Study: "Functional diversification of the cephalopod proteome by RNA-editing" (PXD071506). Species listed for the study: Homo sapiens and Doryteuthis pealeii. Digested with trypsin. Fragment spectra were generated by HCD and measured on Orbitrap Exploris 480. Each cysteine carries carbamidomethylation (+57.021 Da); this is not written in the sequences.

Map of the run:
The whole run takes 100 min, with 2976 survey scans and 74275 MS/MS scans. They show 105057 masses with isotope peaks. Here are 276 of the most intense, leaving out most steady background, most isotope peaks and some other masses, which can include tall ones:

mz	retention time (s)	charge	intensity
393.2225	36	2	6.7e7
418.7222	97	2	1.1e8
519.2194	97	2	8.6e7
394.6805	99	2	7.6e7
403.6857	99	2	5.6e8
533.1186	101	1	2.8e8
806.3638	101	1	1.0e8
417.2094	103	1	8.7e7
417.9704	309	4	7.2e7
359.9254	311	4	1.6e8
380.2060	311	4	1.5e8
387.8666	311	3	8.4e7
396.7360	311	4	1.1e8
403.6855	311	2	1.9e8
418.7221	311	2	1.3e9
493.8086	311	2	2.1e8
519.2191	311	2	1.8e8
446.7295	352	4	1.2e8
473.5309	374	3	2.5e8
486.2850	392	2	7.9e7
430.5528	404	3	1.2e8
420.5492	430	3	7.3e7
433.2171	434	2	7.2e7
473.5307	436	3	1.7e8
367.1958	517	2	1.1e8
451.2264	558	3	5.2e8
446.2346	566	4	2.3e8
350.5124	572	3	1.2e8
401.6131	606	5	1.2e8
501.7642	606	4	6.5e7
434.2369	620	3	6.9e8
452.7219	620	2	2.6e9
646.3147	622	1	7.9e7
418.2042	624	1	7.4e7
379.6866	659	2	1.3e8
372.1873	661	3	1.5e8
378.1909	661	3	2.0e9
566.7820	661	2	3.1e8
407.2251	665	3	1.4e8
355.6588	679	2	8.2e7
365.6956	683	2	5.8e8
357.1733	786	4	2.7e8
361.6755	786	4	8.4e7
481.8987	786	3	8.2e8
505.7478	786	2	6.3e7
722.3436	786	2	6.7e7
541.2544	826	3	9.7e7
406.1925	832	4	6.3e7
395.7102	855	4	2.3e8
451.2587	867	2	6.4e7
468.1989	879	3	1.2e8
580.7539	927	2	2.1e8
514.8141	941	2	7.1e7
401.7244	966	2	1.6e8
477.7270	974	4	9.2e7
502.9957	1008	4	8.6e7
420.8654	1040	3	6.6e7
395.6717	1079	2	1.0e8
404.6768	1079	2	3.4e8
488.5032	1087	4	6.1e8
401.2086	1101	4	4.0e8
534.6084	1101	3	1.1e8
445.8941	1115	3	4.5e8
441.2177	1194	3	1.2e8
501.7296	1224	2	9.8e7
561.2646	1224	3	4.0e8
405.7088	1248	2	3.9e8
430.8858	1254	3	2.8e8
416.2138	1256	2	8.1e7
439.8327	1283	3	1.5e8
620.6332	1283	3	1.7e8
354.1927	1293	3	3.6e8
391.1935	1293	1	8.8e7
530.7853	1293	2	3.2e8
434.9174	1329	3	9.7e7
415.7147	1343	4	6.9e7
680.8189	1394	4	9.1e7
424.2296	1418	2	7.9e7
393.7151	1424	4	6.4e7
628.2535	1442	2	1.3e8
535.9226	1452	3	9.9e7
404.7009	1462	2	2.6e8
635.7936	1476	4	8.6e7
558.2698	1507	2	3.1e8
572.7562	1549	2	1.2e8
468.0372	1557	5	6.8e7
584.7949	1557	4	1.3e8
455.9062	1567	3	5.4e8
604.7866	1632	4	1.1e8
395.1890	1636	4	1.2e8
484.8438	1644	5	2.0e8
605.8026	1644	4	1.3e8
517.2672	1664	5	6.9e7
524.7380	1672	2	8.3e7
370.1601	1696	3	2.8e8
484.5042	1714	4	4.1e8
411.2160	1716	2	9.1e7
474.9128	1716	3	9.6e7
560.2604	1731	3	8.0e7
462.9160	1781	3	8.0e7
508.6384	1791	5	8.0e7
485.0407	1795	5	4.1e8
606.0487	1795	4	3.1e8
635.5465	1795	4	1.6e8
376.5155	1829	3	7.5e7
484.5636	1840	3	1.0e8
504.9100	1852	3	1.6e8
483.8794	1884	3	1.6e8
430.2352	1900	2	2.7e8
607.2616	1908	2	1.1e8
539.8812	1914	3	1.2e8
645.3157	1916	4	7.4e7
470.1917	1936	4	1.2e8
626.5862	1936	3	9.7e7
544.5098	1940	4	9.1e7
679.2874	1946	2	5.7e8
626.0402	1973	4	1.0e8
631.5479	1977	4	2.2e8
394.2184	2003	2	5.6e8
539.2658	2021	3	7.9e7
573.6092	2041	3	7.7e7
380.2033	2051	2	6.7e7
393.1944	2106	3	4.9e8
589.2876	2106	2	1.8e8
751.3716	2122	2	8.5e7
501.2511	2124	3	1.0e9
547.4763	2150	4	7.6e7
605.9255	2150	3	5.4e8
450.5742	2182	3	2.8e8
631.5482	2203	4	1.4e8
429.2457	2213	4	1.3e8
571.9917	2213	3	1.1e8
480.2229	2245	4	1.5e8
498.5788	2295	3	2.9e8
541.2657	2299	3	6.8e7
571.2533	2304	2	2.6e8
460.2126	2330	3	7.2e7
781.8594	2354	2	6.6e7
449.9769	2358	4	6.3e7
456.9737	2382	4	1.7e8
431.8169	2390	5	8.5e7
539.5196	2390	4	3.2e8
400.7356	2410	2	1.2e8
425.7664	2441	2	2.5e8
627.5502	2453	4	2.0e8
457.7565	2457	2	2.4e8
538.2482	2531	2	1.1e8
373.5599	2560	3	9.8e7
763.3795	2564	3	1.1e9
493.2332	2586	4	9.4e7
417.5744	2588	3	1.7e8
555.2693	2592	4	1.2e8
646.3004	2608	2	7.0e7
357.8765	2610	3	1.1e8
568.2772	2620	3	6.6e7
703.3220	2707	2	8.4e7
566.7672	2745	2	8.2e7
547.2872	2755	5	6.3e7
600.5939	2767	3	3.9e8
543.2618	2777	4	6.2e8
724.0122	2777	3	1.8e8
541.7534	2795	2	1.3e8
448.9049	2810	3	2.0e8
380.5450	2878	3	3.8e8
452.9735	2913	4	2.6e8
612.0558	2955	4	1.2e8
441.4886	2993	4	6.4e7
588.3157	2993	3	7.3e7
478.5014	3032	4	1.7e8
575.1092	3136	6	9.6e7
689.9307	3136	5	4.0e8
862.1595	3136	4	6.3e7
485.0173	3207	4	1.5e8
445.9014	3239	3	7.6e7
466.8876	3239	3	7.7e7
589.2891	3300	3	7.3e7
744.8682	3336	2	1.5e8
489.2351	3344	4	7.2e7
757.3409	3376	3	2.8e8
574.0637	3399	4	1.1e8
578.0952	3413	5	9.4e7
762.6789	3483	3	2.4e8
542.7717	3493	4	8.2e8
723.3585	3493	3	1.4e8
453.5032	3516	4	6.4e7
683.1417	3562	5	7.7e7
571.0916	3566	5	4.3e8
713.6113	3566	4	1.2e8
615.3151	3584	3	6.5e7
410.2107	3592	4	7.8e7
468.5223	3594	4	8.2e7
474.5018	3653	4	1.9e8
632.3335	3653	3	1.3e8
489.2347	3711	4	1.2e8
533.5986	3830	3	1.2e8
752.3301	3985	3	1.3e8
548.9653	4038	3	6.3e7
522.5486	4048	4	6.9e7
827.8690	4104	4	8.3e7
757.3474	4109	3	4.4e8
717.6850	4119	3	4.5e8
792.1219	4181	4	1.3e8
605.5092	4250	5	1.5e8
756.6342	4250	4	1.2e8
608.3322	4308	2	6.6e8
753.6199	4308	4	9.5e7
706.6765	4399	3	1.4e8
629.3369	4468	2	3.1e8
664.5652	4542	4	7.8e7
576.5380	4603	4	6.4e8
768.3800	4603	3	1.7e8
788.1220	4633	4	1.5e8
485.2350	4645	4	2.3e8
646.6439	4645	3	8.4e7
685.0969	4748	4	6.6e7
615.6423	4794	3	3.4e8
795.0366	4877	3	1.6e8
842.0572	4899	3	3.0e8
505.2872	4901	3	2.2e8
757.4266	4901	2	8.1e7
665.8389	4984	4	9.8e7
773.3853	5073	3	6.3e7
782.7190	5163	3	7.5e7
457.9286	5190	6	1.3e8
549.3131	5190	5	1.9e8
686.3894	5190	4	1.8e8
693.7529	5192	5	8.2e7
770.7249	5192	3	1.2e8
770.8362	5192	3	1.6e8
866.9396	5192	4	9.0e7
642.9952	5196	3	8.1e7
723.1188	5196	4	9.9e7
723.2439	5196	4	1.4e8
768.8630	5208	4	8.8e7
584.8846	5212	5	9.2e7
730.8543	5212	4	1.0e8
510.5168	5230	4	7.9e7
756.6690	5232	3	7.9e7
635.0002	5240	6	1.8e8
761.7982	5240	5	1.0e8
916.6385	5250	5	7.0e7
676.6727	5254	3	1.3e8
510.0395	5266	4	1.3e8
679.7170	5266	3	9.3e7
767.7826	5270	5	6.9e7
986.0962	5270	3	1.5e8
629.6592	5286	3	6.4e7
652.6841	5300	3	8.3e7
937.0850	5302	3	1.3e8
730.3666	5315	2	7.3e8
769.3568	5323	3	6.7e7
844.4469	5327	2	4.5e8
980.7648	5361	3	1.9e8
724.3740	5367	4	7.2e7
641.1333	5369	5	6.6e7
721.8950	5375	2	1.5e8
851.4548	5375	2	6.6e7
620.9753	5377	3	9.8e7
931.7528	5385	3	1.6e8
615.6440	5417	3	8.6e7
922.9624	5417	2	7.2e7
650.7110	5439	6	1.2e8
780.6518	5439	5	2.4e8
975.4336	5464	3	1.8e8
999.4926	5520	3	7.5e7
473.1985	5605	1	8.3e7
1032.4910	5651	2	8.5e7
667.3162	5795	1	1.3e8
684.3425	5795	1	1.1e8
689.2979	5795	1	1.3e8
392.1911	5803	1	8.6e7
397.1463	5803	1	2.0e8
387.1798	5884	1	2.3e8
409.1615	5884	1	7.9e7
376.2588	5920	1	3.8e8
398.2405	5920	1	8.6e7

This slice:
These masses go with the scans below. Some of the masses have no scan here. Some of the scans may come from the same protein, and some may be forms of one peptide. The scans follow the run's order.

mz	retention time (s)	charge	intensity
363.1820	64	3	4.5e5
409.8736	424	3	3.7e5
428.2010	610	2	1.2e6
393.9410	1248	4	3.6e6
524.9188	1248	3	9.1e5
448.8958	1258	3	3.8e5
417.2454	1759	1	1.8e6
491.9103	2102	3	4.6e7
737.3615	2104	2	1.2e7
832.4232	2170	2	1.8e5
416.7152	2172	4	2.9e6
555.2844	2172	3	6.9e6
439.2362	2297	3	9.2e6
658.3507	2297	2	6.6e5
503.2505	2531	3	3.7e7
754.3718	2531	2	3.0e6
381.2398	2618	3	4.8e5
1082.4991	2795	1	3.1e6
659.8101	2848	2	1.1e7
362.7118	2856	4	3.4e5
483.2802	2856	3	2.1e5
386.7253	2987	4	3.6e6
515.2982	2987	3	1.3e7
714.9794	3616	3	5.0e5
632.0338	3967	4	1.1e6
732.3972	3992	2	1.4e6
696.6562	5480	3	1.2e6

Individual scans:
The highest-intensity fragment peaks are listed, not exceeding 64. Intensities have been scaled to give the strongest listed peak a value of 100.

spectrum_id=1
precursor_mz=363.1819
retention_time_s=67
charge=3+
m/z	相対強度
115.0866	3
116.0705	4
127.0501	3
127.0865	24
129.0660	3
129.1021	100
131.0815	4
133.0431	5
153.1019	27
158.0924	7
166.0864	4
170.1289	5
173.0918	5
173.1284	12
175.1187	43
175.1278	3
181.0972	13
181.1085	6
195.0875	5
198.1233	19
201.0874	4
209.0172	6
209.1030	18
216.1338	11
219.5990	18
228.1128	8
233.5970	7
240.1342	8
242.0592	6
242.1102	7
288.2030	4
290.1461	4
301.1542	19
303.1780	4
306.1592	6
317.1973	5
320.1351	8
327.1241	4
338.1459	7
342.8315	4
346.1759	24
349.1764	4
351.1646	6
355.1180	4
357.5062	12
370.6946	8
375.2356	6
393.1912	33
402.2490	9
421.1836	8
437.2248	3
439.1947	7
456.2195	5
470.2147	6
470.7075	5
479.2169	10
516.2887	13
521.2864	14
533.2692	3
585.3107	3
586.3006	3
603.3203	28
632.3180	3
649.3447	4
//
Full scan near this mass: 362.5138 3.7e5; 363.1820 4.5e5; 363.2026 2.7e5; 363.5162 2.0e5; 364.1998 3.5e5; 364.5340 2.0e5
Explained peaks:
  175.1187 y1
  306.1592 y2
  393.1912 y3
  521.2864 y4
  649.3447 y5
  209.1030 b2
  338.1459 b3
  439.1947 b4
  158.0924 y1-NH3
  632.3180 y5-NH3
  320.1351 b3-H2O
  421.1836 b4-H2O
  181.1085 a2
  357.5062 parent-NH3 3+
Peptide candidates:
- HAETQKSMR: confident, 99%
Protein: Myosin heavy chain isoform C (MYH, G4V4Y8, Doryteuthis pealeii)

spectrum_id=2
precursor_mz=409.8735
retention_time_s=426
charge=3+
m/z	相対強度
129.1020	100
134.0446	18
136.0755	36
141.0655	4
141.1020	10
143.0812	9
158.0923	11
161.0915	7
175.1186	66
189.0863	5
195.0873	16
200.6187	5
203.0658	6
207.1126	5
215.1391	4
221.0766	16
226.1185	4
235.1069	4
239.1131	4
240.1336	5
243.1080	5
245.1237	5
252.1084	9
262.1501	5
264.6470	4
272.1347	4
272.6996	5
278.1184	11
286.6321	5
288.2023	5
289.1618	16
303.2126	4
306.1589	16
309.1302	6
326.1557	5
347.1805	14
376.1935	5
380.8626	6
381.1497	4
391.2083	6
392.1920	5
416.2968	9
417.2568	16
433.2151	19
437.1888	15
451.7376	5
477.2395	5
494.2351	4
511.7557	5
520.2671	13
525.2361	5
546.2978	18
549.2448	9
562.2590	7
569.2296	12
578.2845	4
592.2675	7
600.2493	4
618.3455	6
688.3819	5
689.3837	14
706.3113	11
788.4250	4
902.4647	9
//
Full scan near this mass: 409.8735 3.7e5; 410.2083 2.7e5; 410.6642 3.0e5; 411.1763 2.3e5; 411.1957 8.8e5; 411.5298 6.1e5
Explained peaks:
  175.1186 y1
  289.1618 y2
  417.2568 y3
  546.2978 y4
  788.4250 y6
  902.4647 y7
  451.7376 y7 2+
  520.2671 y8 2+
  347.1805 y8 3+
  380.8626 y9 3+
  189.0863 b2
  569.2296 b5
  158.0923 y1-NH3
  272.1347 y2-NH3
  200.6187 y3-NH3 2+
  264.6470 y4-H2O 2+
  511.7557 y8-NH3 2+
  161.0915 a2
  381.1497 internal HNE
  494.2351 internal HNEL
Peptide candidates:
- STHNELEKNR: confident, 99%
Protein: Max-interacting protein 1 (MXI1, P50539, Homo sapiens)

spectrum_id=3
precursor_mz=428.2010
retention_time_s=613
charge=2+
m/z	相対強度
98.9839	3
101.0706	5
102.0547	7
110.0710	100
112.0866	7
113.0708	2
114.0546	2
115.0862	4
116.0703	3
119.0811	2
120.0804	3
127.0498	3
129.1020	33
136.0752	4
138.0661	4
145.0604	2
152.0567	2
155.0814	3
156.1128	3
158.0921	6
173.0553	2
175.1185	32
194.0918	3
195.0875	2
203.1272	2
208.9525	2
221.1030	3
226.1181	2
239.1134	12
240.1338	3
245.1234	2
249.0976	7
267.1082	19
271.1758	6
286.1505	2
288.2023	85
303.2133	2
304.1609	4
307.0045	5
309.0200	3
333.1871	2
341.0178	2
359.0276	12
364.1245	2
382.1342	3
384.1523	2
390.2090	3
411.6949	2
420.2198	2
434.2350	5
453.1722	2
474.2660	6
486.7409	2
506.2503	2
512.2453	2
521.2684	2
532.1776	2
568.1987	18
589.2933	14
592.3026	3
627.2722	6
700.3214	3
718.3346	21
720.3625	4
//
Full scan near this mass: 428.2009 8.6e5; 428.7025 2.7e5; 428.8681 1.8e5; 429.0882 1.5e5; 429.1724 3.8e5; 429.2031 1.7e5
Explained peaks:
  175.1185 y1
  288.2023 y2
  474.2660 y4
  589.2933 y5
  718.3346 y6
  267.1082 b2
  382.1342 b3
  453.1722 b4
  568.1987 b5
  158.0921 y1-NH3
  271.1758 y2-NH3
  700.3214 y6-H2O
  249.0976 b2-H2O
  364.1245 b3-H2O
  239.1134 a2
  102.0547 immonium E
  110.0710 immonium H
  112.0866 immonium R-NH3
Peptide candidates:
- HEDADIR: confident, 99%
Protein: Beta-glucuronidase (GUSB, P08236, Homo sapiens)

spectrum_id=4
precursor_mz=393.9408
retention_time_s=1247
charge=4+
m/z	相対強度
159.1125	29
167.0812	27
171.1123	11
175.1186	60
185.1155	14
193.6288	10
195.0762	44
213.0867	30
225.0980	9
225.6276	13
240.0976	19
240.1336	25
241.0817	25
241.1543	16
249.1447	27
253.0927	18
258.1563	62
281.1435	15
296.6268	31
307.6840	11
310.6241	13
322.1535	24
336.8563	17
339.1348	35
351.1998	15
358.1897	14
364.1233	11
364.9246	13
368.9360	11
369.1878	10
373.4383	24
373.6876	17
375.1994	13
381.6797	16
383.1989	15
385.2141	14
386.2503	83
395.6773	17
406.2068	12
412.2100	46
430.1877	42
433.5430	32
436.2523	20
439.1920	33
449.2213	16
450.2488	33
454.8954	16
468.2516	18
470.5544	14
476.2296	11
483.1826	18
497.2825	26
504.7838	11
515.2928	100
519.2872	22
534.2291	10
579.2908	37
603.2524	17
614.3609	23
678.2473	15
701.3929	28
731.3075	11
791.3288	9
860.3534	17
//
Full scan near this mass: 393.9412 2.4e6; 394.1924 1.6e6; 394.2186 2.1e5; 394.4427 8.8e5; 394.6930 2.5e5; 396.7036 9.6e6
Explained peaks:
  175.1186 y1
  322.1535 y2
  450.2488 y3
  225.6276 y3 2+
  579.2908 y4
  383.1989 y6 2+
  468.2516 y8 2+
  358.1897 y9 3+
  258.1563 y2-CH4SO
  386.2503 y3-CH4SO
  193.6288 y3-CH4SO 2+
  515.2928 y4-CH4SO
  281.1435 y4-H2O 2+
  614.3609 y5-CH4SO
  701.3929 y6-CH4SO
  351.1998 y6-CH4SO 2+
  436.2523 y8-CH4SO 2+
  240.0976 b2-H2O
  241.0817 b2-NH3
  483.1826 b4-H2O
  310.6241 b5-H2O 2+
  678.2473 b6-NH3
  339.1348 b6-H2O 2+
  791.3288 b7-NH3
  395.6773 b7-H2O 2+
  439.1920 b8-H2O 2+
Peptide candidates:
- QEQDHGLSVEKM[+15.9949]R: confident, 99%
Protein: Myosin heavy chain isoform C (MYH, G4V4Y8, Doryteuthis pealeii)

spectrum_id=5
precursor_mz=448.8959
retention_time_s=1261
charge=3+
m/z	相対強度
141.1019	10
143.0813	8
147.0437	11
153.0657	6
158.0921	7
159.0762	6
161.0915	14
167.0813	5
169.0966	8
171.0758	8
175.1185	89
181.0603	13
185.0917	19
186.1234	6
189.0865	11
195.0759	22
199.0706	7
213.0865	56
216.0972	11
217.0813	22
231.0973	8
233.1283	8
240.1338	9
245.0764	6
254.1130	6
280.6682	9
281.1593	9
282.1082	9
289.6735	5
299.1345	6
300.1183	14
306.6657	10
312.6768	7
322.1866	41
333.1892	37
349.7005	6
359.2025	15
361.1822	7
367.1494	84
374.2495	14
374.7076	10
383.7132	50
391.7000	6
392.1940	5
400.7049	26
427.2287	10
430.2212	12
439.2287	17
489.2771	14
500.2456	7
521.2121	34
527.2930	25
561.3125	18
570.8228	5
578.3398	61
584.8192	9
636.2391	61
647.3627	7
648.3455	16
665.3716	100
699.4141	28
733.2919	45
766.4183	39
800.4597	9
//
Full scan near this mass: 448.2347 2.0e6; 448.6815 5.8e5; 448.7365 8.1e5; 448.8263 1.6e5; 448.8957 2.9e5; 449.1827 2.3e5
Explained peaks:
  175.1185 y1
  374.2495 y3
  489.2771 y4
  699.4141 y6
  800.4597 y7
  245.0764 b2
  158.0921 y1-NH3
  217.0813 a2
Peptide candidates:
- DEDGKTPLDKAR: probable, 90%
Protein: E3 ubiquitin-protein ligase HECTD1 (HECTD1, Q9ULT8, Homo sapiens)

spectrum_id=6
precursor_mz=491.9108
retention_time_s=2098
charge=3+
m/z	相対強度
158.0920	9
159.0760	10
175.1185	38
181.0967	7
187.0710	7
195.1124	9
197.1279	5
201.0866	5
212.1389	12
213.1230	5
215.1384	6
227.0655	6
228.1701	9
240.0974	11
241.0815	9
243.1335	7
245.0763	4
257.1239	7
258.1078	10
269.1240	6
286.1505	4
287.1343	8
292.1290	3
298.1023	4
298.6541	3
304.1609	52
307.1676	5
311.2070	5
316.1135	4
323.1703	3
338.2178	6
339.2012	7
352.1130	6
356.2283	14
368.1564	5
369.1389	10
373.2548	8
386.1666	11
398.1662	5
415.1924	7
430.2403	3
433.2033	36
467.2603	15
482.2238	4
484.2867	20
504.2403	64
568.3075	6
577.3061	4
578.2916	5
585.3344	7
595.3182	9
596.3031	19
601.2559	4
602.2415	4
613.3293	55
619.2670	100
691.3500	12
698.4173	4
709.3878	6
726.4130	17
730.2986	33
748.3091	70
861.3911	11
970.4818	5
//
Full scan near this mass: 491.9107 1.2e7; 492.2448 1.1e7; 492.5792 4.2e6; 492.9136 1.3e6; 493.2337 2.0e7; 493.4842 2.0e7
Explained peaks:
  175.1185 y1
  304.1609 y2
  433.2033 y3
  504.2403 y4
  619.2670 y5
  748.3091 y6
  861.3911 y7
  228.1701 b2
  356.2283 b3
  484.2867 b4
  613.3293 b5
  307.1676 b5 2+
  726.4130 b6
  970.4818 b8
  158.0920 y1-NH3
  286.1505 y2-H2O
  287.1343 y2-NH3
  415.1924 y3-H2O
  601.2559 y5-H2O
  602.2415 y5-NH3
  730.2986 y6-H2O
  338.2178 b3-H2O
  339.2012 b3-NH3
  467.2603 b4-NH3
  595.3182 b5-H2O
  596.3031 b5-NH3
  298.6541 b5-NH3 2+
  709.3878 b6-NH3
  585.3344 a5
  698.4173 a6
  159.0760 internal DA-CO
  187.0710 internal DA
  201.0866 internal AE
  215.1384 internal EL-CO
  227.0655 internal ED-H2O
  240.0974 internal QE-H2O
  243.1335 internal EL
  245.0763 internal ED
  257.1239 internal QQ
  258.1078 internal QE
  298.1023 internal EDA-H2O
  316.1135 internal EDA
  368.1564 internal QQE-H2O
  386.1666 internal QQE
Peptide candidates:
- KVQQELEDAEER: confident, 99%
Protein: Myosin heavy chain isoform C (MYH, G4V4Y8, Doryteuthis pealeii)

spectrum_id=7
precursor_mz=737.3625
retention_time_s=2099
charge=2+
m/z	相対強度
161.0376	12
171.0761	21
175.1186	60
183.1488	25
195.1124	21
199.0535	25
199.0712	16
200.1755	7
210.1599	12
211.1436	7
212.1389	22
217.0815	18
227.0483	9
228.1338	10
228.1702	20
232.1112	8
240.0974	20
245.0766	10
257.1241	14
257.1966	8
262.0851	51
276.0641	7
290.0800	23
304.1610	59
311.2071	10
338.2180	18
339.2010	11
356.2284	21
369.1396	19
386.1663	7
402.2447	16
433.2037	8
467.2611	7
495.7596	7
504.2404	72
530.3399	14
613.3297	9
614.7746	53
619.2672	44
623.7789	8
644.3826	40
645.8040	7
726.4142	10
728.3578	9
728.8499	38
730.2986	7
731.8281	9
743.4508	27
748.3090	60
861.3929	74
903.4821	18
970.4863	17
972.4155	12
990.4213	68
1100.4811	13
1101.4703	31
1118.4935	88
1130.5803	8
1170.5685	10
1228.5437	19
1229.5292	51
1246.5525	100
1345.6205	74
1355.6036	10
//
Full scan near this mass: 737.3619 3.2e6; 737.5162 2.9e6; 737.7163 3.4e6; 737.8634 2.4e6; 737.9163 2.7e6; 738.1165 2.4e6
The same neutral mass as scan 6, at another charge and at about the same time. The peaks in common include scan 6's b8, y1, y2, y3, y4, y5, y6 and y7.
Explained peaks:
  175.1186 y1
  304.1610 y2
  433.2037 y3
  504.2404 y4
  619.2672 y5
  748.3090 y6
  861.3929 y7
  1118.4935 y9
  1246.5525 y10
  623.7789 y10 2+
  1345.6205 y11
  228.1702 b2
  356.2284 b3
  613.3297 b5
  726.4142 b6
  970.4863 b8
  1170.5685 b10
  730.2986 y6-H2O
  1100.4811 y9-H2O
  1101.4703 y9-NH3
  1228.5437 y10-H2O
  1229.5292 y10-NH3
  614.7746 y10-H2O 2+
  210.1599 b2-H2O
  211.1436 b2-NH3
  338.2180 b3-H2O
  339.2010 b3-NH3
  467.2611 b4-NH3
  200.1755 a2
  728.3578 parent-H2O 2+
  728.8499 parent-NH3 2+
  217.0815 internal ED-CO
  228.1338 internal VQ
  245.0766 internal ED
  257.1241 internal QQ
  386.1663 internal QQE
Peptide candidates:
- KVQQELEDAEER: confident, 99%
Protein: Myosin heavy chain isoform C (MYH, G4V4Y8, Doryteuthis pealeii)

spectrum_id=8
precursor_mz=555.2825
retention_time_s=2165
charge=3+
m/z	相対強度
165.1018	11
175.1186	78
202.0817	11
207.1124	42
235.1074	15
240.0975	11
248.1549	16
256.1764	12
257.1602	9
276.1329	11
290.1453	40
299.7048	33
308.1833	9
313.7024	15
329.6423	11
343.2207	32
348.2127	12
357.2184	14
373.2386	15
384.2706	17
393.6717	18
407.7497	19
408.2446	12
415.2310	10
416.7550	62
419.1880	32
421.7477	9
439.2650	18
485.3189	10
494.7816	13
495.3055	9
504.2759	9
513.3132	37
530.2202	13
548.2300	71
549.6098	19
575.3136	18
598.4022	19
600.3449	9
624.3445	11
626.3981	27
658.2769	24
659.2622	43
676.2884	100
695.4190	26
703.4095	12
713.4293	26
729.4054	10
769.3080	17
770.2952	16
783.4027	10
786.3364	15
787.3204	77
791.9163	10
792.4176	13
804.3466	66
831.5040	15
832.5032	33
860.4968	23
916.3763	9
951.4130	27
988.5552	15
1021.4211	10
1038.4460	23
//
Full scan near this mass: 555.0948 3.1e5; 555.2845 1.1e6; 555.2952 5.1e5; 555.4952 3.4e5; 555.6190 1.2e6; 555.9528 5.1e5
Explained peaks:
  175.1186 y1
  290.1453 y2
  419.1880 y3
  548.2300 y4
  676.2884 y5
  804.3466 y6
  951.4130 y7
  1038.4460 y8
  256.1764 b2
  384.2706 b3
  513.3132 b4
  257.1602 b4 2+
  626.3981 b5
  313.7024 b5 2+
  713.4293 b6
  357.2184 b6 2+
  860.4968 b7
  988.5552 b8
  494.7816 b8 2+
  530.2202 y4-H2O
  658.2769 y5-H2O
  659.2622 y5-NH3
  329.6423 y5-H2O 2+
  786.3364 y6-H2O
  787.3204 y6-NH3
  393.6717 y6-H2O 2+
  1021.4211 y8-NH3
  495.3055 b4-H2O
  248.1549 b4-H2O 2+
  695.4190 b6-H2O
  348.2127 b6-H2O 2+
  421.7477 b7-H2O 2+
  485.3189 a4
  598.4022 a5
  832.5032 a7
  549.6098 parent-NH3 3+
  207.1124 internal SF-CO
  235.1074 internal SF
  276.1329 internal FQ
Peptide candidates:
- RVKELSFQQEEDR: confident, 99%
Protein: Myosin heavy chain isoform C (MYH, G4V4Y8, Doryteuthis pealeii)

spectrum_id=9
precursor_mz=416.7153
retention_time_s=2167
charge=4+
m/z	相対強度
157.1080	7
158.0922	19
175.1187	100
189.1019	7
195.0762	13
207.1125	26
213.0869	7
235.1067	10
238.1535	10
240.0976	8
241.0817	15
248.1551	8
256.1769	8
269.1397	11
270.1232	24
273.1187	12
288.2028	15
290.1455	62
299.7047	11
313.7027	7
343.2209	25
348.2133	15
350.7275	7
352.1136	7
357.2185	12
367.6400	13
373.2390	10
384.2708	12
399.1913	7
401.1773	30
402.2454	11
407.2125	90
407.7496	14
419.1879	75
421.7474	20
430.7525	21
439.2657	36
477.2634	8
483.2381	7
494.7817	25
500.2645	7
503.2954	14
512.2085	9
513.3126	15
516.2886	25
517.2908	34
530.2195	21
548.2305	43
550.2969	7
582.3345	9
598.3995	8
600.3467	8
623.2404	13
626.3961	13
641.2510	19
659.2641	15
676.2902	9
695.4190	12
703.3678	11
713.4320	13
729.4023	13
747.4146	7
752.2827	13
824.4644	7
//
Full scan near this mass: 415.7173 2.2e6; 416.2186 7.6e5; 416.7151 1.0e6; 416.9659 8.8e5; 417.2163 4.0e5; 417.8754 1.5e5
The same neutral mass as scan 8, at another charge and at about the same time. The peaks in common include scan 8's b6, b6 2+, b8 2+, y1, y2, y3, y4 and y5.
Explained peaks:
  175.1187 y1
  290.1455 y2
  419.1879 y3
  548.2305 y4
  676.2902 y5
  256.1769 b2
  384.2708 b3
  513.3126 b4
  626.3961 b5
  313.7027 b5 2+
  713.4320 b6
  357.2185 b6 2+
  430.7525 b7 2+
  494.7817 b8 2+
  157.1080 y1-H2O
  158.0922 y1-NH3
  273.1187 y2-NH3
  401.1773 y3-H2O
  530.2195 y4-H2O
  659.2641 y5-NH3
  248.1551 b4-H2O 2+
  695.4190 b6-H2O
  348.2133 b6-H2O 2+
  421.7474 b7-H2O 2+
  550.2969 b9-NH3 2+
  598.3995 a5
  207.1125 internal SF-CO
  235.1067 internal SF
Peptide candidates:
- RVKELSFQQEEDR: confident, 99%
Protein: Myosin heavy chain isoform C (MYH, G4V4Y8, Doryteuthis pealeii)

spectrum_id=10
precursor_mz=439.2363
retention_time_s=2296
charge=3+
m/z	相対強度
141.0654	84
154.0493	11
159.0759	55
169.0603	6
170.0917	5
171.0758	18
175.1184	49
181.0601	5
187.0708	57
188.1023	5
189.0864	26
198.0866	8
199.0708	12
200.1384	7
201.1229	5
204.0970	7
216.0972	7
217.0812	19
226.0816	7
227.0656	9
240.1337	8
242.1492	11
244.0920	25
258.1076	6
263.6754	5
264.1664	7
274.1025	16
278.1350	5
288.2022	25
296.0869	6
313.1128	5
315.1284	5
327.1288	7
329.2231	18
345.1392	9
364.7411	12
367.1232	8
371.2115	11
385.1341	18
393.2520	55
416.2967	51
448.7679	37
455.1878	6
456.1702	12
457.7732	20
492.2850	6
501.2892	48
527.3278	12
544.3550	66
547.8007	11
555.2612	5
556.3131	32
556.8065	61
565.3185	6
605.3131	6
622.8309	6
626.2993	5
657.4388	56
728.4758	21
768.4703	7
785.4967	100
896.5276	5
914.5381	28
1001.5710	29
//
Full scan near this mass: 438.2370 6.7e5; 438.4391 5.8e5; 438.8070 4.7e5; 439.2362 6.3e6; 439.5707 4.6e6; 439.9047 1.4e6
Explained peaks:
  175.1184 y1
  288.2022 y2
  416.2967 y3
  544.3550 y4
  657.4388 y5
  329.2231 y5 2+
  728.4758 y6
  364.7411 y6 2+
  785.4967 y7
  393.2520 y7 2+
  914.5381 y8
  457.7732 y8 2+
  1001.5710 y9
  501.2892 y9 2+
  565.3185 y10 2+
  622.8309 y11 2+
  187.0708 b2
  315.1284 b3
  200.1384 y3-NH3 2+
  527.3278 y4-NH3
  264.1664 y4-NH3 2+
  768.4703 y7-NH3
  896.5276 y8-H2O
  448.7679 y8-H2O 2+
  492.2850 y9-H2O 2+
  556.3131 y10-H2O 2+
  556.8065 y10-NH3 2+
  169.0603 b2-H2O
  385.1341 b4-NH3
  159.0759 a2
  188.1023 internal QS-CO
  189.0864 internal SE-CO
  198.0866 internal QS-H2O
  199.0708 internal SE-H2O
  216.0972 internal QS
  217.0812 internal SE
  242.1492 internal LQ
  244.0920 internal DQ
  258.1076 internal EGA
  274.1025 internal SEG
  327.1288 internal QSE-H2O
  345.1392 internal QSE
Peptide candidates:
- ADQSEGALQKLR: confident, 99%
Protein: Myosin heavy chain isoform C (MYH, G4V4Y8, Doryteuthis pealeii)

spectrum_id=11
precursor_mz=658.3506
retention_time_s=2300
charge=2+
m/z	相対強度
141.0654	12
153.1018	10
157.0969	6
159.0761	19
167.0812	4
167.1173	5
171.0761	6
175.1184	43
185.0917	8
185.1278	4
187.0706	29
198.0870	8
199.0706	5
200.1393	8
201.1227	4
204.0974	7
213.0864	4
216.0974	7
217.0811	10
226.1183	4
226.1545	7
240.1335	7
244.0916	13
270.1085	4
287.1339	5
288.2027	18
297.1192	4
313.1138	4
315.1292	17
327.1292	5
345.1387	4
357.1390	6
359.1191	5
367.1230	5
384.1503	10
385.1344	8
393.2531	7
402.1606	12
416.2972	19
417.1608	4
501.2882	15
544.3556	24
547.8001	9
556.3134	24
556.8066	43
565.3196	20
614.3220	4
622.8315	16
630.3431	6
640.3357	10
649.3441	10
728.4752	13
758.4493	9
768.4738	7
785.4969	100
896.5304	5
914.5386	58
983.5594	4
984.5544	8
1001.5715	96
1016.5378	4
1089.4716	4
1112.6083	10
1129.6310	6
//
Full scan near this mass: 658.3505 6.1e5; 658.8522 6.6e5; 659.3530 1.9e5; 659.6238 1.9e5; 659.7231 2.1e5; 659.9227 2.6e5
Same neutral mass as scan 10, in a different charge state and at about the same time. Shared peaks include scan 10's y6, y7, y7 2+, y8, y9, y9 2+, y10 2+ and y11 2+.
Explained peaks:
  175.1184 y1
  288.2027 y2
  416.2972 y3
  544.3556 y4
  728.4752 y6
  785.4969 y7
  393.2531 y7 2+
  914.5386 y8
  1001.5715 y9
  501.2882 y9 2+
  1129.6310 y10
  565.3196 y10 2+
  622.8315 y11 2+
  187.0706 b2
  315.1292 b3
  402.1606 b4
  768.4738 y7-NH3
  896.5304 y8-H2O
  983.5594 y9-H2O
  1112.6083 y10-NH3
  556.3134 y10-H2O 2+
  556.8066 y10-NH3 2+
  614.3220 y11-NH3 2+
  297.1192 b3-H2O
  384.1503 b4-H2O
  385.1344 b4-NH3
  159.0761 a2
  287.1339 a3
  649.3441 parent-H2O 2+
  185.1278 internal AL
  198.0870 internal QS-H2O
  199.0706 internal SE-H2O
  216.0974 internal QS
  217.0811 internal SE
  244.0916 internal DQ
  327.1292 internal QSE-H2O
  345.1387 internal QSE
Peptide candidates:
- ADQSEGALQKLR: confident, 99%
Protein: Myosin heavy chain isoform C (MYH, G4V4Y8, Doryteuthis pealeii)

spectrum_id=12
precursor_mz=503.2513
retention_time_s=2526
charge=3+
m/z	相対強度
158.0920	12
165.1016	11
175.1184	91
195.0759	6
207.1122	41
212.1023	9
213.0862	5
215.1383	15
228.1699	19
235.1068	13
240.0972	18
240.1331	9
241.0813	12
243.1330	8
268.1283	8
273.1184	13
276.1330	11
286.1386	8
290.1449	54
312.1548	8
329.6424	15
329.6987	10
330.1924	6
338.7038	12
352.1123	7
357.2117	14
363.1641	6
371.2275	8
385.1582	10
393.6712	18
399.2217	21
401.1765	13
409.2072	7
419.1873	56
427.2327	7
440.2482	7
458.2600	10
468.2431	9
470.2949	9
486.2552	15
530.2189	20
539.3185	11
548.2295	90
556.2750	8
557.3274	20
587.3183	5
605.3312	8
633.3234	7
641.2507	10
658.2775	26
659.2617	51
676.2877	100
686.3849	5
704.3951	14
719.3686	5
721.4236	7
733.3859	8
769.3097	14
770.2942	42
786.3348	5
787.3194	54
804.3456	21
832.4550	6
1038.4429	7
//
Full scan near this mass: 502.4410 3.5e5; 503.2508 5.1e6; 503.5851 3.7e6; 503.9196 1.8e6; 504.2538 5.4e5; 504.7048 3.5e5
Relative to scan 8, the neutral mass is about 156.09 Da lighter. The peaks in common include that scan's y1, y2, y3, y4, y5, y6 and y8. Shifted by that mass: that scan's b3 to 228.1699 (b2 here), b4 to 357.2117 (b3 here), b5 to 470.2949 (b4 here), b6 to 557.3274 (b5 here), b7 to 704.3951 (b6 here).
Explained peaks:
  175.1184 y1
  290.1449 y2
  419.1873 y3
  548.2295 y4
  676.2877 y5
  804.3456 y6
  1038.4429 y8
  228.1699 b2
  357.2117 b3
  470.2949 b4
  557.3274 b5
  704.3951 b6
  832.4550 b7
  158.0920 y1-NH3
  273.1184 y2-NH3
  401.1765 y3-H2O
  530.2189 y4-H2O
  658.2775 y5-H2O
  659.2617 y5-NH3
  329.6424 y5-H2O 2+
  786.3348 y6-H2O
  787.3194 y6-NH3
  393.6712 y6-H2O 2+
  539.3185 b5-H2O
  686.3849 b6-H2O
  207.1122 internal SF-CO
  215.1383 internal EL-CO
  235.1068 internal SF
  243.1330 internal EL
  276.1330 internal FQ
  363.1641 internal SFQ
  371.2275 internal KEL
  458.2600 internal KELS
Peptide candidates:
- VKELSFQQEEDR: confident, 99%
Protein: Myosin heavy chain isoform C (MYH, G4V4Y8, Doryteuthis pealeii)

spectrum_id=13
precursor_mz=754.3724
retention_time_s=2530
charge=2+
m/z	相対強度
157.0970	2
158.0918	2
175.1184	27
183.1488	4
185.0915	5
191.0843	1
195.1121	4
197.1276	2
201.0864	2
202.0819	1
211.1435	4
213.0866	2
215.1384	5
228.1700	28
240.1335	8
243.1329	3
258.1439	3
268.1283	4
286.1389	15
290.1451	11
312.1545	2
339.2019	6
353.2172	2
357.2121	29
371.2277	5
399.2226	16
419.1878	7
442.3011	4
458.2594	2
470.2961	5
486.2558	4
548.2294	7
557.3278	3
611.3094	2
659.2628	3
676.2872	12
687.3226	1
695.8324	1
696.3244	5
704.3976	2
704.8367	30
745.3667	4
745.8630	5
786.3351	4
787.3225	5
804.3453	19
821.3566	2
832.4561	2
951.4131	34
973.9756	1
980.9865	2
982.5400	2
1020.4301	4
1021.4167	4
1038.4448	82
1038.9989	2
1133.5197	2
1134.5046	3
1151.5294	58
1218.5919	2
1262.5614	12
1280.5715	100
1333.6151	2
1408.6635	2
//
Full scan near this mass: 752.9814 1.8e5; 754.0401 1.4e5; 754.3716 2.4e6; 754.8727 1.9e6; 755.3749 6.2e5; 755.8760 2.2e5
Same neutral mass as scan 12, in a different charge state and at about the same time. The peaks in common include that scan's b7, y1, y2, y3, y4, y5, y6 and y8.
Explained peaks:
  175.1184 y1
  290.1451 y2
  419.1878 y3
  548.2294 y4
  676.2872 y5
  804.3453 y6
  951.4131 y7
  1038.4448 y8
  1151.5294 y9
  1280.5715 y10
  1408.6635 y11
  704.8367 y11 2+
  228.1700 b2
  357.2121 b3
  470.2961 b4
  557.3278 b5
  704.3976 b6
  832.4561 b7
  1218.5919 b10
  1333.6151 b11
  158.0918 y1-NH3
  659.2628 y5-NH3
  786.3351 y6-H2O
  787.3225 y6-NH3
  1020.4301 y8-H2O
  1021.4167 y8-NH3
  1133.5197 y9-H2O
  1134.5046 y9-NH3
  1262.5614 y10-H2O
  695.8324 y11-H2O 2+
  696.3244 y11-NH3 2+
  211.1435 b2-NH3
  339.2019 b3-H2O
  442.3011 a4
  745.3667 parent-H2O 2+
  745.8630 parent-NH3 2+
  215.1384 internal EL-CO
  240.1335 internal KE-H2O
  243.1329 internal EL
  258.1439 internal KE
  353.2172 internal KEL-H2O
  371.2277 internal KEL
  458.2594 internal KELS
Peptide candidates:
- VKELSFQQEEDR: confident, 99%
Protein: Myosin heavy chain isoform C (MYH, G4V4Y8, Doryteuthis pealeii)

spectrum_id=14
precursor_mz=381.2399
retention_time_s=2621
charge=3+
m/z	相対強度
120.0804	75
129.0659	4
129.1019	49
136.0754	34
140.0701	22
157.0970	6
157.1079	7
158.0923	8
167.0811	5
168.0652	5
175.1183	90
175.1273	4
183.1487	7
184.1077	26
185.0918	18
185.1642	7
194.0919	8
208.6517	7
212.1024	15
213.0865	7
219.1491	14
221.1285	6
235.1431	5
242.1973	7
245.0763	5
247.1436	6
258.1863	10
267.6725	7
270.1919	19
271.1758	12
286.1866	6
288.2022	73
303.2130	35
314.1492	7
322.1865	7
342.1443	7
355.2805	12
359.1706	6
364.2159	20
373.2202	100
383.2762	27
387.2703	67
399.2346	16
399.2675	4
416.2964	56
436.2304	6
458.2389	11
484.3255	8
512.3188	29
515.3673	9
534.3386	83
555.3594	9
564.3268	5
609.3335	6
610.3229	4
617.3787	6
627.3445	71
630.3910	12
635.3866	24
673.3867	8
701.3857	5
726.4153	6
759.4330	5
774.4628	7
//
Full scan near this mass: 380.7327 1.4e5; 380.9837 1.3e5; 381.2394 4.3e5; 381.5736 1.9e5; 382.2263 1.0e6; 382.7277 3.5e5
Explained peaks:
  416.2964 y3
  208.6517 y3 2+
  515.3673 y4
  258.1863 y4 2+
  630.3910 y5
  759.4330 y6
  270.1919 b2
  383.2762 b3
  512.3188 b4
  627.3445 b5
  726.4153 b6
  129.1019 y1-H2O
  399.2675 y3-NH3
  609.3335 b5-H2O
  610.3229 b5-NH3
  242.1973 a2
  355.2805 a3
  484.3255 a4
Peptide candidates:
- RLLEDVRLK: likely, 75%
- RLLEDVLRK: unlikely, 5%
- another sequence or form: unlikely, 20%
Two adjacent residues could be the other way round.
Protein: Guanine nucleotide exchange factor subunit RIC1 (RIC1, Q4ADV7, Homo sapiens), if the peptide is right

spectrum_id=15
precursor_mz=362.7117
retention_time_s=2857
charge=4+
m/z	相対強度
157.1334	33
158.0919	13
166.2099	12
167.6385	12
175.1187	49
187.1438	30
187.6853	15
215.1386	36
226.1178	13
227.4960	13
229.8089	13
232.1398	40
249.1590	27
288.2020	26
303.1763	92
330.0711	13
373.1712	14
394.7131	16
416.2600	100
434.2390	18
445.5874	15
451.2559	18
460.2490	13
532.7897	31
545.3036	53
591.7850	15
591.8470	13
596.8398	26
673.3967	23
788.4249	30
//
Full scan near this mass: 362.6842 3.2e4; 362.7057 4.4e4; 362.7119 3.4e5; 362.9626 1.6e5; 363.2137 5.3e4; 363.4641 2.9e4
Explained peaks:
  175.1187 y1
  232.1398 y2
  303.1763 y3
  416.2600 y4
  545.3036 y5
  673.3967 y6
  788.4249 y7
  394.7131 y7 2+
  451.2559 y8 2+
  532.7897 y9 2+
  596.8398 y10 2+
  445.5874 y12 3+
  158.0919 y1-NH3
  157.1334 a2
  373.1712 internal DKE
  434.2390 internal AAKY
Peptide candidates:
- LAAKYLDKELAGR: confident, 99%
Protein: Golgi-associated PDZ and coiled-coil motif-containing protein (GOPC, Q9HD26, Homo sapiens)

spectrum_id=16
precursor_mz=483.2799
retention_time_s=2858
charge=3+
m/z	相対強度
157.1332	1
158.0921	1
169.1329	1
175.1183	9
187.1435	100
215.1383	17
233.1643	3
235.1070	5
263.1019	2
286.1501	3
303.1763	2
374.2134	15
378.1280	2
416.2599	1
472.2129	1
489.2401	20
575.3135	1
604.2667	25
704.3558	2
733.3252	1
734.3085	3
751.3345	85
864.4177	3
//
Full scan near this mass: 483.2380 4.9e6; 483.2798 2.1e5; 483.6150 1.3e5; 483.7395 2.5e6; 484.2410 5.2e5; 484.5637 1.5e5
Same neutral mass as scan 15, in a different charge state and at about the same time. Recurring here: that scan's y1, y3 and y4.
Explained peaks:
  175.1183 y1
  303.1763 y3
  416.2599 y4
  158.0921 y1-NH3
  286.1501 y3-NH3
  157.1332 a2
Peptide candidates:
- LAAKYLDKELAGR: probable, 90%
Protein: Golgi-associated PDZ and coiled-coil motif-containing protein (GOPC, Q9HD26, Homo sapiens)

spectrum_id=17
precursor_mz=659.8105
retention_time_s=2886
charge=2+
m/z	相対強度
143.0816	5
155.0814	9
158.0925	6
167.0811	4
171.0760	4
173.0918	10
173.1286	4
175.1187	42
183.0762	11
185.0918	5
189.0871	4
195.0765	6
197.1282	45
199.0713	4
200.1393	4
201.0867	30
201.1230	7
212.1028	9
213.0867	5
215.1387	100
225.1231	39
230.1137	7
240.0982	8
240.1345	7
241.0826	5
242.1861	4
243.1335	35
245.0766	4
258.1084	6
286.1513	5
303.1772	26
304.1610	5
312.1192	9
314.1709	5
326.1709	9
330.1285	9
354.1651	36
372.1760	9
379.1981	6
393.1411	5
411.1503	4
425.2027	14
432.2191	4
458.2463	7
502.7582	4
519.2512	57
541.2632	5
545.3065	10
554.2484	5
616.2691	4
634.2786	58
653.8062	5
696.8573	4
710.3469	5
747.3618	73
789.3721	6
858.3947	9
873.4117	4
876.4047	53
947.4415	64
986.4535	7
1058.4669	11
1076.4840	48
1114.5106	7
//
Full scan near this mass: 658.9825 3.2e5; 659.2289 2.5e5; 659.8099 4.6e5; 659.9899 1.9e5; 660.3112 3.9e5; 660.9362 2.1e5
Explained peaks:
  175.1187 y1
  303.1772 y2
  432.2191 y3
  519.2512 y4
  634.2786 y5
  747.3618 y6
  876.4047 y7
  947.4415 y8
  1076.4840 y9
  243.1335 b2
  372.1760 b3
  158.0925 y1-NH3
  286.1513 y2-NH3
  616.2691 y5-H2O
  858.3947 y7-H2O
  1058.4669 y9-H2O
  225.1231 b2-H2O
  354.1651 b3-H2O
  425.2027 b4-H2O
  554.2484 b5-H2O
  215.1387 a2
  173.0918 internal EA-CO
  183.0762 internal EA-H2O
  201.0867 internal EA
  230.1137 internal EQ-CO
  240.0982 internal EQ-H2O
  258.1084 internal EQ
  312.1192 internal EAE-H2O
  314.1709 internal LEA
  330.1285 internal EAE
Peptide candidates:
- ELEAELDSEQR: confident, 99%
Protein: Myosin heavy chain isoform C (MYH, G4V4Y8, Doryteuthis pealeii)

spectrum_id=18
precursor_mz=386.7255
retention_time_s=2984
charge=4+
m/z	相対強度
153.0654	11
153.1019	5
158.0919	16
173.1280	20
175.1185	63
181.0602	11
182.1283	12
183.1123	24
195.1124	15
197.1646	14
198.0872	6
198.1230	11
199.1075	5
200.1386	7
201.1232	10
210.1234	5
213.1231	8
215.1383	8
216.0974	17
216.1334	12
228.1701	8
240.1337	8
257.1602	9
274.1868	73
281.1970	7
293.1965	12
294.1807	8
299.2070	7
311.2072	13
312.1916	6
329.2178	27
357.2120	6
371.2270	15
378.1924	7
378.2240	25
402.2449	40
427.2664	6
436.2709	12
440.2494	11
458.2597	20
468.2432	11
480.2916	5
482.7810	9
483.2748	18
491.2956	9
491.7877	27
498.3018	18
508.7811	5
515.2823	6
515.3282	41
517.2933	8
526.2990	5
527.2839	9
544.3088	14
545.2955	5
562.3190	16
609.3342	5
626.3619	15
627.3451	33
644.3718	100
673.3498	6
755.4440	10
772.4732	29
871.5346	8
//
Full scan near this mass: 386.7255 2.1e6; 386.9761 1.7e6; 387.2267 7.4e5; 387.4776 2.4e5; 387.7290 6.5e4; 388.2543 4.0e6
Explained peaks:
  175.1185 y1
  274.1868 y2
  402.2449 y3
  515.3282 y4
  644.3718 y5
  772.4732 y6
  871.5346 y7
  436.2709 y7 2+
  216.1334 b2
  329.2178 b3
  458.2597 b4
  545.2955 b5
  673.3498 b6
  515.2823 b9 2+
  158.0919 y1-NH3
  257.1602 y2-NH3
  498.3018 y4-NH3
  626.3619 y5-H2O
  627.3451 y5-NH3
  755.4440 y6-NH3
  378.2240 y6-NH3 2+
  427.2664 y7-H2O 2+
  491.2956 y8-H2O 2+
  491.7877 y8-NH3 2+
  198.1230 b2-H2O
  199.1075 b2-NH3
  311.2072 b3-H2O
  312.1916 b3-NH3
  440.2494 b4-H2O
  527.2839 b5-H2O
  517.2933 a5
  173.1280 internal SL-CO
  183.1123 internal SL-H2O
  198.0872 internal SQ-H2O
  201.1232 internal SL
  216.0974 internal SQ
  228.1701 internal VK
  357.2120 internal VKE
  371.2270 internal KEL
Peptide candidates:
- KSLESQVKELQVR: confident, 99%
Protein: Myosin heavy chain isoform C (MYH, G4V4Y8, Doryteuthis pealeii)

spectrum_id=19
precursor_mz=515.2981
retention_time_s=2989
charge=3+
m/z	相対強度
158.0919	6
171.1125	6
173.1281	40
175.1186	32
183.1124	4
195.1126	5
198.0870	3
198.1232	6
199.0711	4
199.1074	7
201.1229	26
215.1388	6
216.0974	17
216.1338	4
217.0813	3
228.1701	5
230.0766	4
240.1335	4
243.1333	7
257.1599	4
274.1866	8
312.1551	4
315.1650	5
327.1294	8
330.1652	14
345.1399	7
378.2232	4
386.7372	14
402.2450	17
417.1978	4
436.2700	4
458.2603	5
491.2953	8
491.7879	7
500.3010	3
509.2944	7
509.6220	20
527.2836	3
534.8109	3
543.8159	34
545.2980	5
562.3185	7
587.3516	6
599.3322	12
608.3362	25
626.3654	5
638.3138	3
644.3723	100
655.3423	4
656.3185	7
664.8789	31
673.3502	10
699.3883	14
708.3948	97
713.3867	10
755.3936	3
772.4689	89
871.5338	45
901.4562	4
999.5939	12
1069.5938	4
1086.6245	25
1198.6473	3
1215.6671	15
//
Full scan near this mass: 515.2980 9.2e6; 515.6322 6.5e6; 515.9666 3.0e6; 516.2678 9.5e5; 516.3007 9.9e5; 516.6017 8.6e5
The same neutral mass as scan 18, in a different charge state and at about the same time. Shared peaks include that scan's b6, y1, y2, y3, y5, y6, y7 and y7 2+.
Explained peaks:
  175.1186 y1
  274.1866 y2
  402.2450 y3
  644.3723 y5
  772.4689 y6
  386.7372 y6 2+
  871.5338 y7
  436.2700 y7 2+
  999.5939 y8
  500.3010 y8 2+
  1086.6245 y9
  543.8159 y9 2+
  1215.6671 y10
  608.3362 y10 2+
  664.8789 y11 2+
  708.3948 y12 2+
  216.1338 b2
  458.2603 b4
  673.3502 b6
  158.0919 y1-NH3
  257.1599 y2-NH3
  626.3654 y5-H2O
  378.2232 y6-NH3 2+
  491.2953 y8-H2O 2+
  491.7879 y8-NH3 2+
  1069.5938 y9-NH3
  534.8109 y9-H2O 2+
  1198.6473 y10-NH3
  599.3322 y10-H2O 2+
  699.3883 y12-H2O 2+
  198.1232 b2-H2O
  199.1074 b2-NH3
  527.2836 b5-H2O
  655.3423 b6-H2O
  656.3185 b6-NH3
  755.3936 b7-NH3
  509.2944 parent-H2O 3+
  509.6220 parent-NH3 3+
  173.1281 internal SL-CO
  183.1124 internal SL-H2O
  198.0870 internal SQ-H2O
  199.0711 internal ES-H2O
  201.1229 internal SL
  215.1388 internal LE-CO
  216.0974 internal SQ
  217.0813 internal ES
  228.1701 internal VK
  243.1333 internal LE
  312.1551 internal SLE-H2O
  315.1650 internal SQV
  327.1294 internal ESQ-H2O
  330.1652 internal SLE
  345.1399 internal ESQ
  417.1978 internal SLES
Peptide candidates:
- KSLESQVKELQVR: confident, 99%
Protein: Myosin heavy chain isoform C (MYH, G4V4Y8, Doryteuthis pealeii)

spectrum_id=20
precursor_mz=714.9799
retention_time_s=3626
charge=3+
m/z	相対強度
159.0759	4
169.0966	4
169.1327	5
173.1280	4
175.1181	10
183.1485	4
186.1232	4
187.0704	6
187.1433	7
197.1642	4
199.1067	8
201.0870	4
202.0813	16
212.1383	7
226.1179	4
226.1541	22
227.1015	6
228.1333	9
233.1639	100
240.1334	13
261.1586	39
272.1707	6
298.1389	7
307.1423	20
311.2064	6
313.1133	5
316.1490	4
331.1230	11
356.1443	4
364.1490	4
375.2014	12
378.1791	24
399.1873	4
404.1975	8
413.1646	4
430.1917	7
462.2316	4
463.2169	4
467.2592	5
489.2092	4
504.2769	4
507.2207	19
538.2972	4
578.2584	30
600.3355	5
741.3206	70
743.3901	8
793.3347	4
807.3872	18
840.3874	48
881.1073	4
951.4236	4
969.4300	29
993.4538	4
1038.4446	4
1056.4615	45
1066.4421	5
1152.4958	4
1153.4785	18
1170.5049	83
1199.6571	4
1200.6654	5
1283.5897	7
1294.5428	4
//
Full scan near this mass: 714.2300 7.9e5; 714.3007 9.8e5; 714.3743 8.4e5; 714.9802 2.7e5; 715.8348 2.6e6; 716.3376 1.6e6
Explained peaks: none
Peptide candidates: no reliable match

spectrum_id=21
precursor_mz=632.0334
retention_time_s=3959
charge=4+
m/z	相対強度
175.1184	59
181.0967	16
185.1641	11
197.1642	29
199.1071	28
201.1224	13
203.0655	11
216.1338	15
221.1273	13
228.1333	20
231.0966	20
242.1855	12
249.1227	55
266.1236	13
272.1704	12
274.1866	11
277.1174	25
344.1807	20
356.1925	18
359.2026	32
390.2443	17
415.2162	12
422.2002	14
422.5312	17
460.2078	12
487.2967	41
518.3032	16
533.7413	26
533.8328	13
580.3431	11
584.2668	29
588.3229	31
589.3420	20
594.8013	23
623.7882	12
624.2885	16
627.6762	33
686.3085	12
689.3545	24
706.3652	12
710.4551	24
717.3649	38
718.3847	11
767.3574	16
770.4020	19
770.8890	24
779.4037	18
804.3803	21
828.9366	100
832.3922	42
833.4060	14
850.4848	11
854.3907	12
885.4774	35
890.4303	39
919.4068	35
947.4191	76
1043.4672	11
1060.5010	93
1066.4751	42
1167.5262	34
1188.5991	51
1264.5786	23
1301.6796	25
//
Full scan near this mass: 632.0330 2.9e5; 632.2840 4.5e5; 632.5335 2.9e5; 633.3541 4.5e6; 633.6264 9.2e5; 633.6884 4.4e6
Explained peaks: none
Peptide candidates: no peptide assigned
A peptide near this m/z would explain some peaks: HQGVM[+15.9949]VGMGQKDSYVGDEAQSKR [z=4] - y1 175.1184, b2 266.1236, y3 390.2443, y4 518.3032, y5 589.3420, y6 718.3847, y7 833.4060, y8 890.4303

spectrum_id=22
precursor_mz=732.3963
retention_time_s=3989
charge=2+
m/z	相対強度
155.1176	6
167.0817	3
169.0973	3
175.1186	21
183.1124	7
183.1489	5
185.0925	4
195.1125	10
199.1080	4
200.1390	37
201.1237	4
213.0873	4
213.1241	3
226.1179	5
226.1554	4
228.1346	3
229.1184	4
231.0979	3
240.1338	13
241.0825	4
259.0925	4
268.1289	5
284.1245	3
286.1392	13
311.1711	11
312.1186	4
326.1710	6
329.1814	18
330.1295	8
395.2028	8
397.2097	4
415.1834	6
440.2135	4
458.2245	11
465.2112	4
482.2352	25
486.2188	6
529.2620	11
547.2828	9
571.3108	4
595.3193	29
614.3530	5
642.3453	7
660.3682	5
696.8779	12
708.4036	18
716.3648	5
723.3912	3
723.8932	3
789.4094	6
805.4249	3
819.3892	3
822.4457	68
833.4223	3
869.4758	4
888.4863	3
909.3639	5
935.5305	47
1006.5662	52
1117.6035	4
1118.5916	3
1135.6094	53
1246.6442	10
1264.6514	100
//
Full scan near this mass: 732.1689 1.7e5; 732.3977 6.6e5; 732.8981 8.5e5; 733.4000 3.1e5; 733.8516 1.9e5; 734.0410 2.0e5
Explained peaks: none
Peptide candidates: none found

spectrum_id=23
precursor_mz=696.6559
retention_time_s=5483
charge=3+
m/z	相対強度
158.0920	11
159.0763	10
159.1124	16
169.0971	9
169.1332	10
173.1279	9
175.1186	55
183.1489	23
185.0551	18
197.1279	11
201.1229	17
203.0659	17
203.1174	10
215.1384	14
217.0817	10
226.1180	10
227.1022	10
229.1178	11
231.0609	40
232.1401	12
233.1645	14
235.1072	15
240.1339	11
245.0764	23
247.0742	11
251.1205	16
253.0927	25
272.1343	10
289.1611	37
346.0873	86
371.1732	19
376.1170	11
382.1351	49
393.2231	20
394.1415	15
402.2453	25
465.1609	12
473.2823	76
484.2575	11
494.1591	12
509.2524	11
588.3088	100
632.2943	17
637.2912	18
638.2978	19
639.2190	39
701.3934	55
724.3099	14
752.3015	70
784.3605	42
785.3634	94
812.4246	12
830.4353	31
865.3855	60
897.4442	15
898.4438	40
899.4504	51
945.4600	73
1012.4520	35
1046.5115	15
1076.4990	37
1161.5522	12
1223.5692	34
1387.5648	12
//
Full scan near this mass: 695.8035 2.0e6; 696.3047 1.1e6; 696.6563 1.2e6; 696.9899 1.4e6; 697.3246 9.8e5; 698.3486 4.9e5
Explained peaks:
  175.1186 y1
  232.1401 y2
  289.1611 y3
  402.2453 y4
  473.2823 y5
  588.3088 y6
  701.3934 y7
  830.4353 y8
  945.4600 y9
  1076.4990 y10
  1223.5692 y11
  253.0927 b2
  382.1351 b3
  639.2190 b5
  752.3015 b6
  865.3855 b7
  1012.4520 b8
  1387.5648 b11
  158.0920 y1-NH3
  272.1343 y3-NH3
  812.4246 y8-H2O
  724.3099 a6
  201.1229 internal ID-CO
  217.0817 internal DE-CO
  227.1022 internal Q[+0.9840]P
  229.1178 internal ID
  245.0764 internal DE
  247.0742 internal MD
  371.1732 internal PCI
  376.1170 internal MDE
  394.1415 internal FMD
  484.2575 internal PCII
Peptide candidates:
- DHQ[+0.9840]PCIIFMDEIDAIGGR: confident, 99%
Protein: 26S proteasome regulatory subunit 10B (PSMC6, P62333, Homo sapiens)

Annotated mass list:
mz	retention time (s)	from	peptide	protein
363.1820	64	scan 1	HAETQKSMR	MYH
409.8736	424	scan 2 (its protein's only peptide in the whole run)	STHNELEKNR	MXI1 (rests on one peptide)
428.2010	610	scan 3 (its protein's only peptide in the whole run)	HEDADIR	GUSB (rests on one peptide)
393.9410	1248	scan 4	QEQDHGLSVEKM[+15.9949]R	MYH
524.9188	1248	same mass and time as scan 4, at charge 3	QEQDHGLSVEKM[+15.9949]R	MYH
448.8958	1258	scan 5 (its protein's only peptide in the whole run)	DEDGKTPLDKAR	HECTD1 (rests on one peptide)
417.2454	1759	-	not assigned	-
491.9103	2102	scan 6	KVQQELEDAEER	MYH
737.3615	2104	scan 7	KVQQELEDAEER	MYH
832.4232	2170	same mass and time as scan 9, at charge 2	RVKELSFQQEEDR	MYH
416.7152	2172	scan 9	RVKELSFQQEEDR	MYH
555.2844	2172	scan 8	RVKELSFQQEEDR	MYH
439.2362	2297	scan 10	ADQSEGALQKLR	MYH
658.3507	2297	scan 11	ADQSEGALQKLR	MYH
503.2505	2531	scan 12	VKELSFQQEEDR	MYH
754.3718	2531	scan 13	VKELSFQQEEDR	MYH
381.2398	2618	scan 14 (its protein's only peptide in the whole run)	RLLEDVRLK (uncertain)	RIC1, if the peptide is right (rests on one peptide)
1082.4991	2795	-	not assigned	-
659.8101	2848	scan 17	ELEAELDSEQR	MYH
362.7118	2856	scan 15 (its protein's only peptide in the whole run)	LAAKYLDKELAGR	GOPC (rests on one peptide)
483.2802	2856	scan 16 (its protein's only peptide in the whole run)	LAAKYLDKELAGR	GOPC (rests on one peptide)
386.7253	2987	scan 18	KSLESQVKELQVR	MYH
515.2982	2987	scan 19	KSLESQVKELQVR	MYH
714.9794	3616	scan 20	not assigned	-
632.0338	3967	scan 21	not assigned	-
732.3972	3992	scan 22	not assigned	-
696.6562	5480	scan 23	DHQ[+0.9840]PCIIFMDEIDAIGGR	PSMC6

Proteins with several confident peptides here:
- Scans 1, 4, 6, 7, 8, 9, 10, 11, 12, 13, 17, 18 and 19: 8 peptides of Myosin heavy chain isoform C (MYH, G4V4Y8, Doryteuthis pealeii). These scans cover residues 1771-1796, 1821-1831, 1833-1841, 1846-1858 and 1898-1921 of its 1948 residues.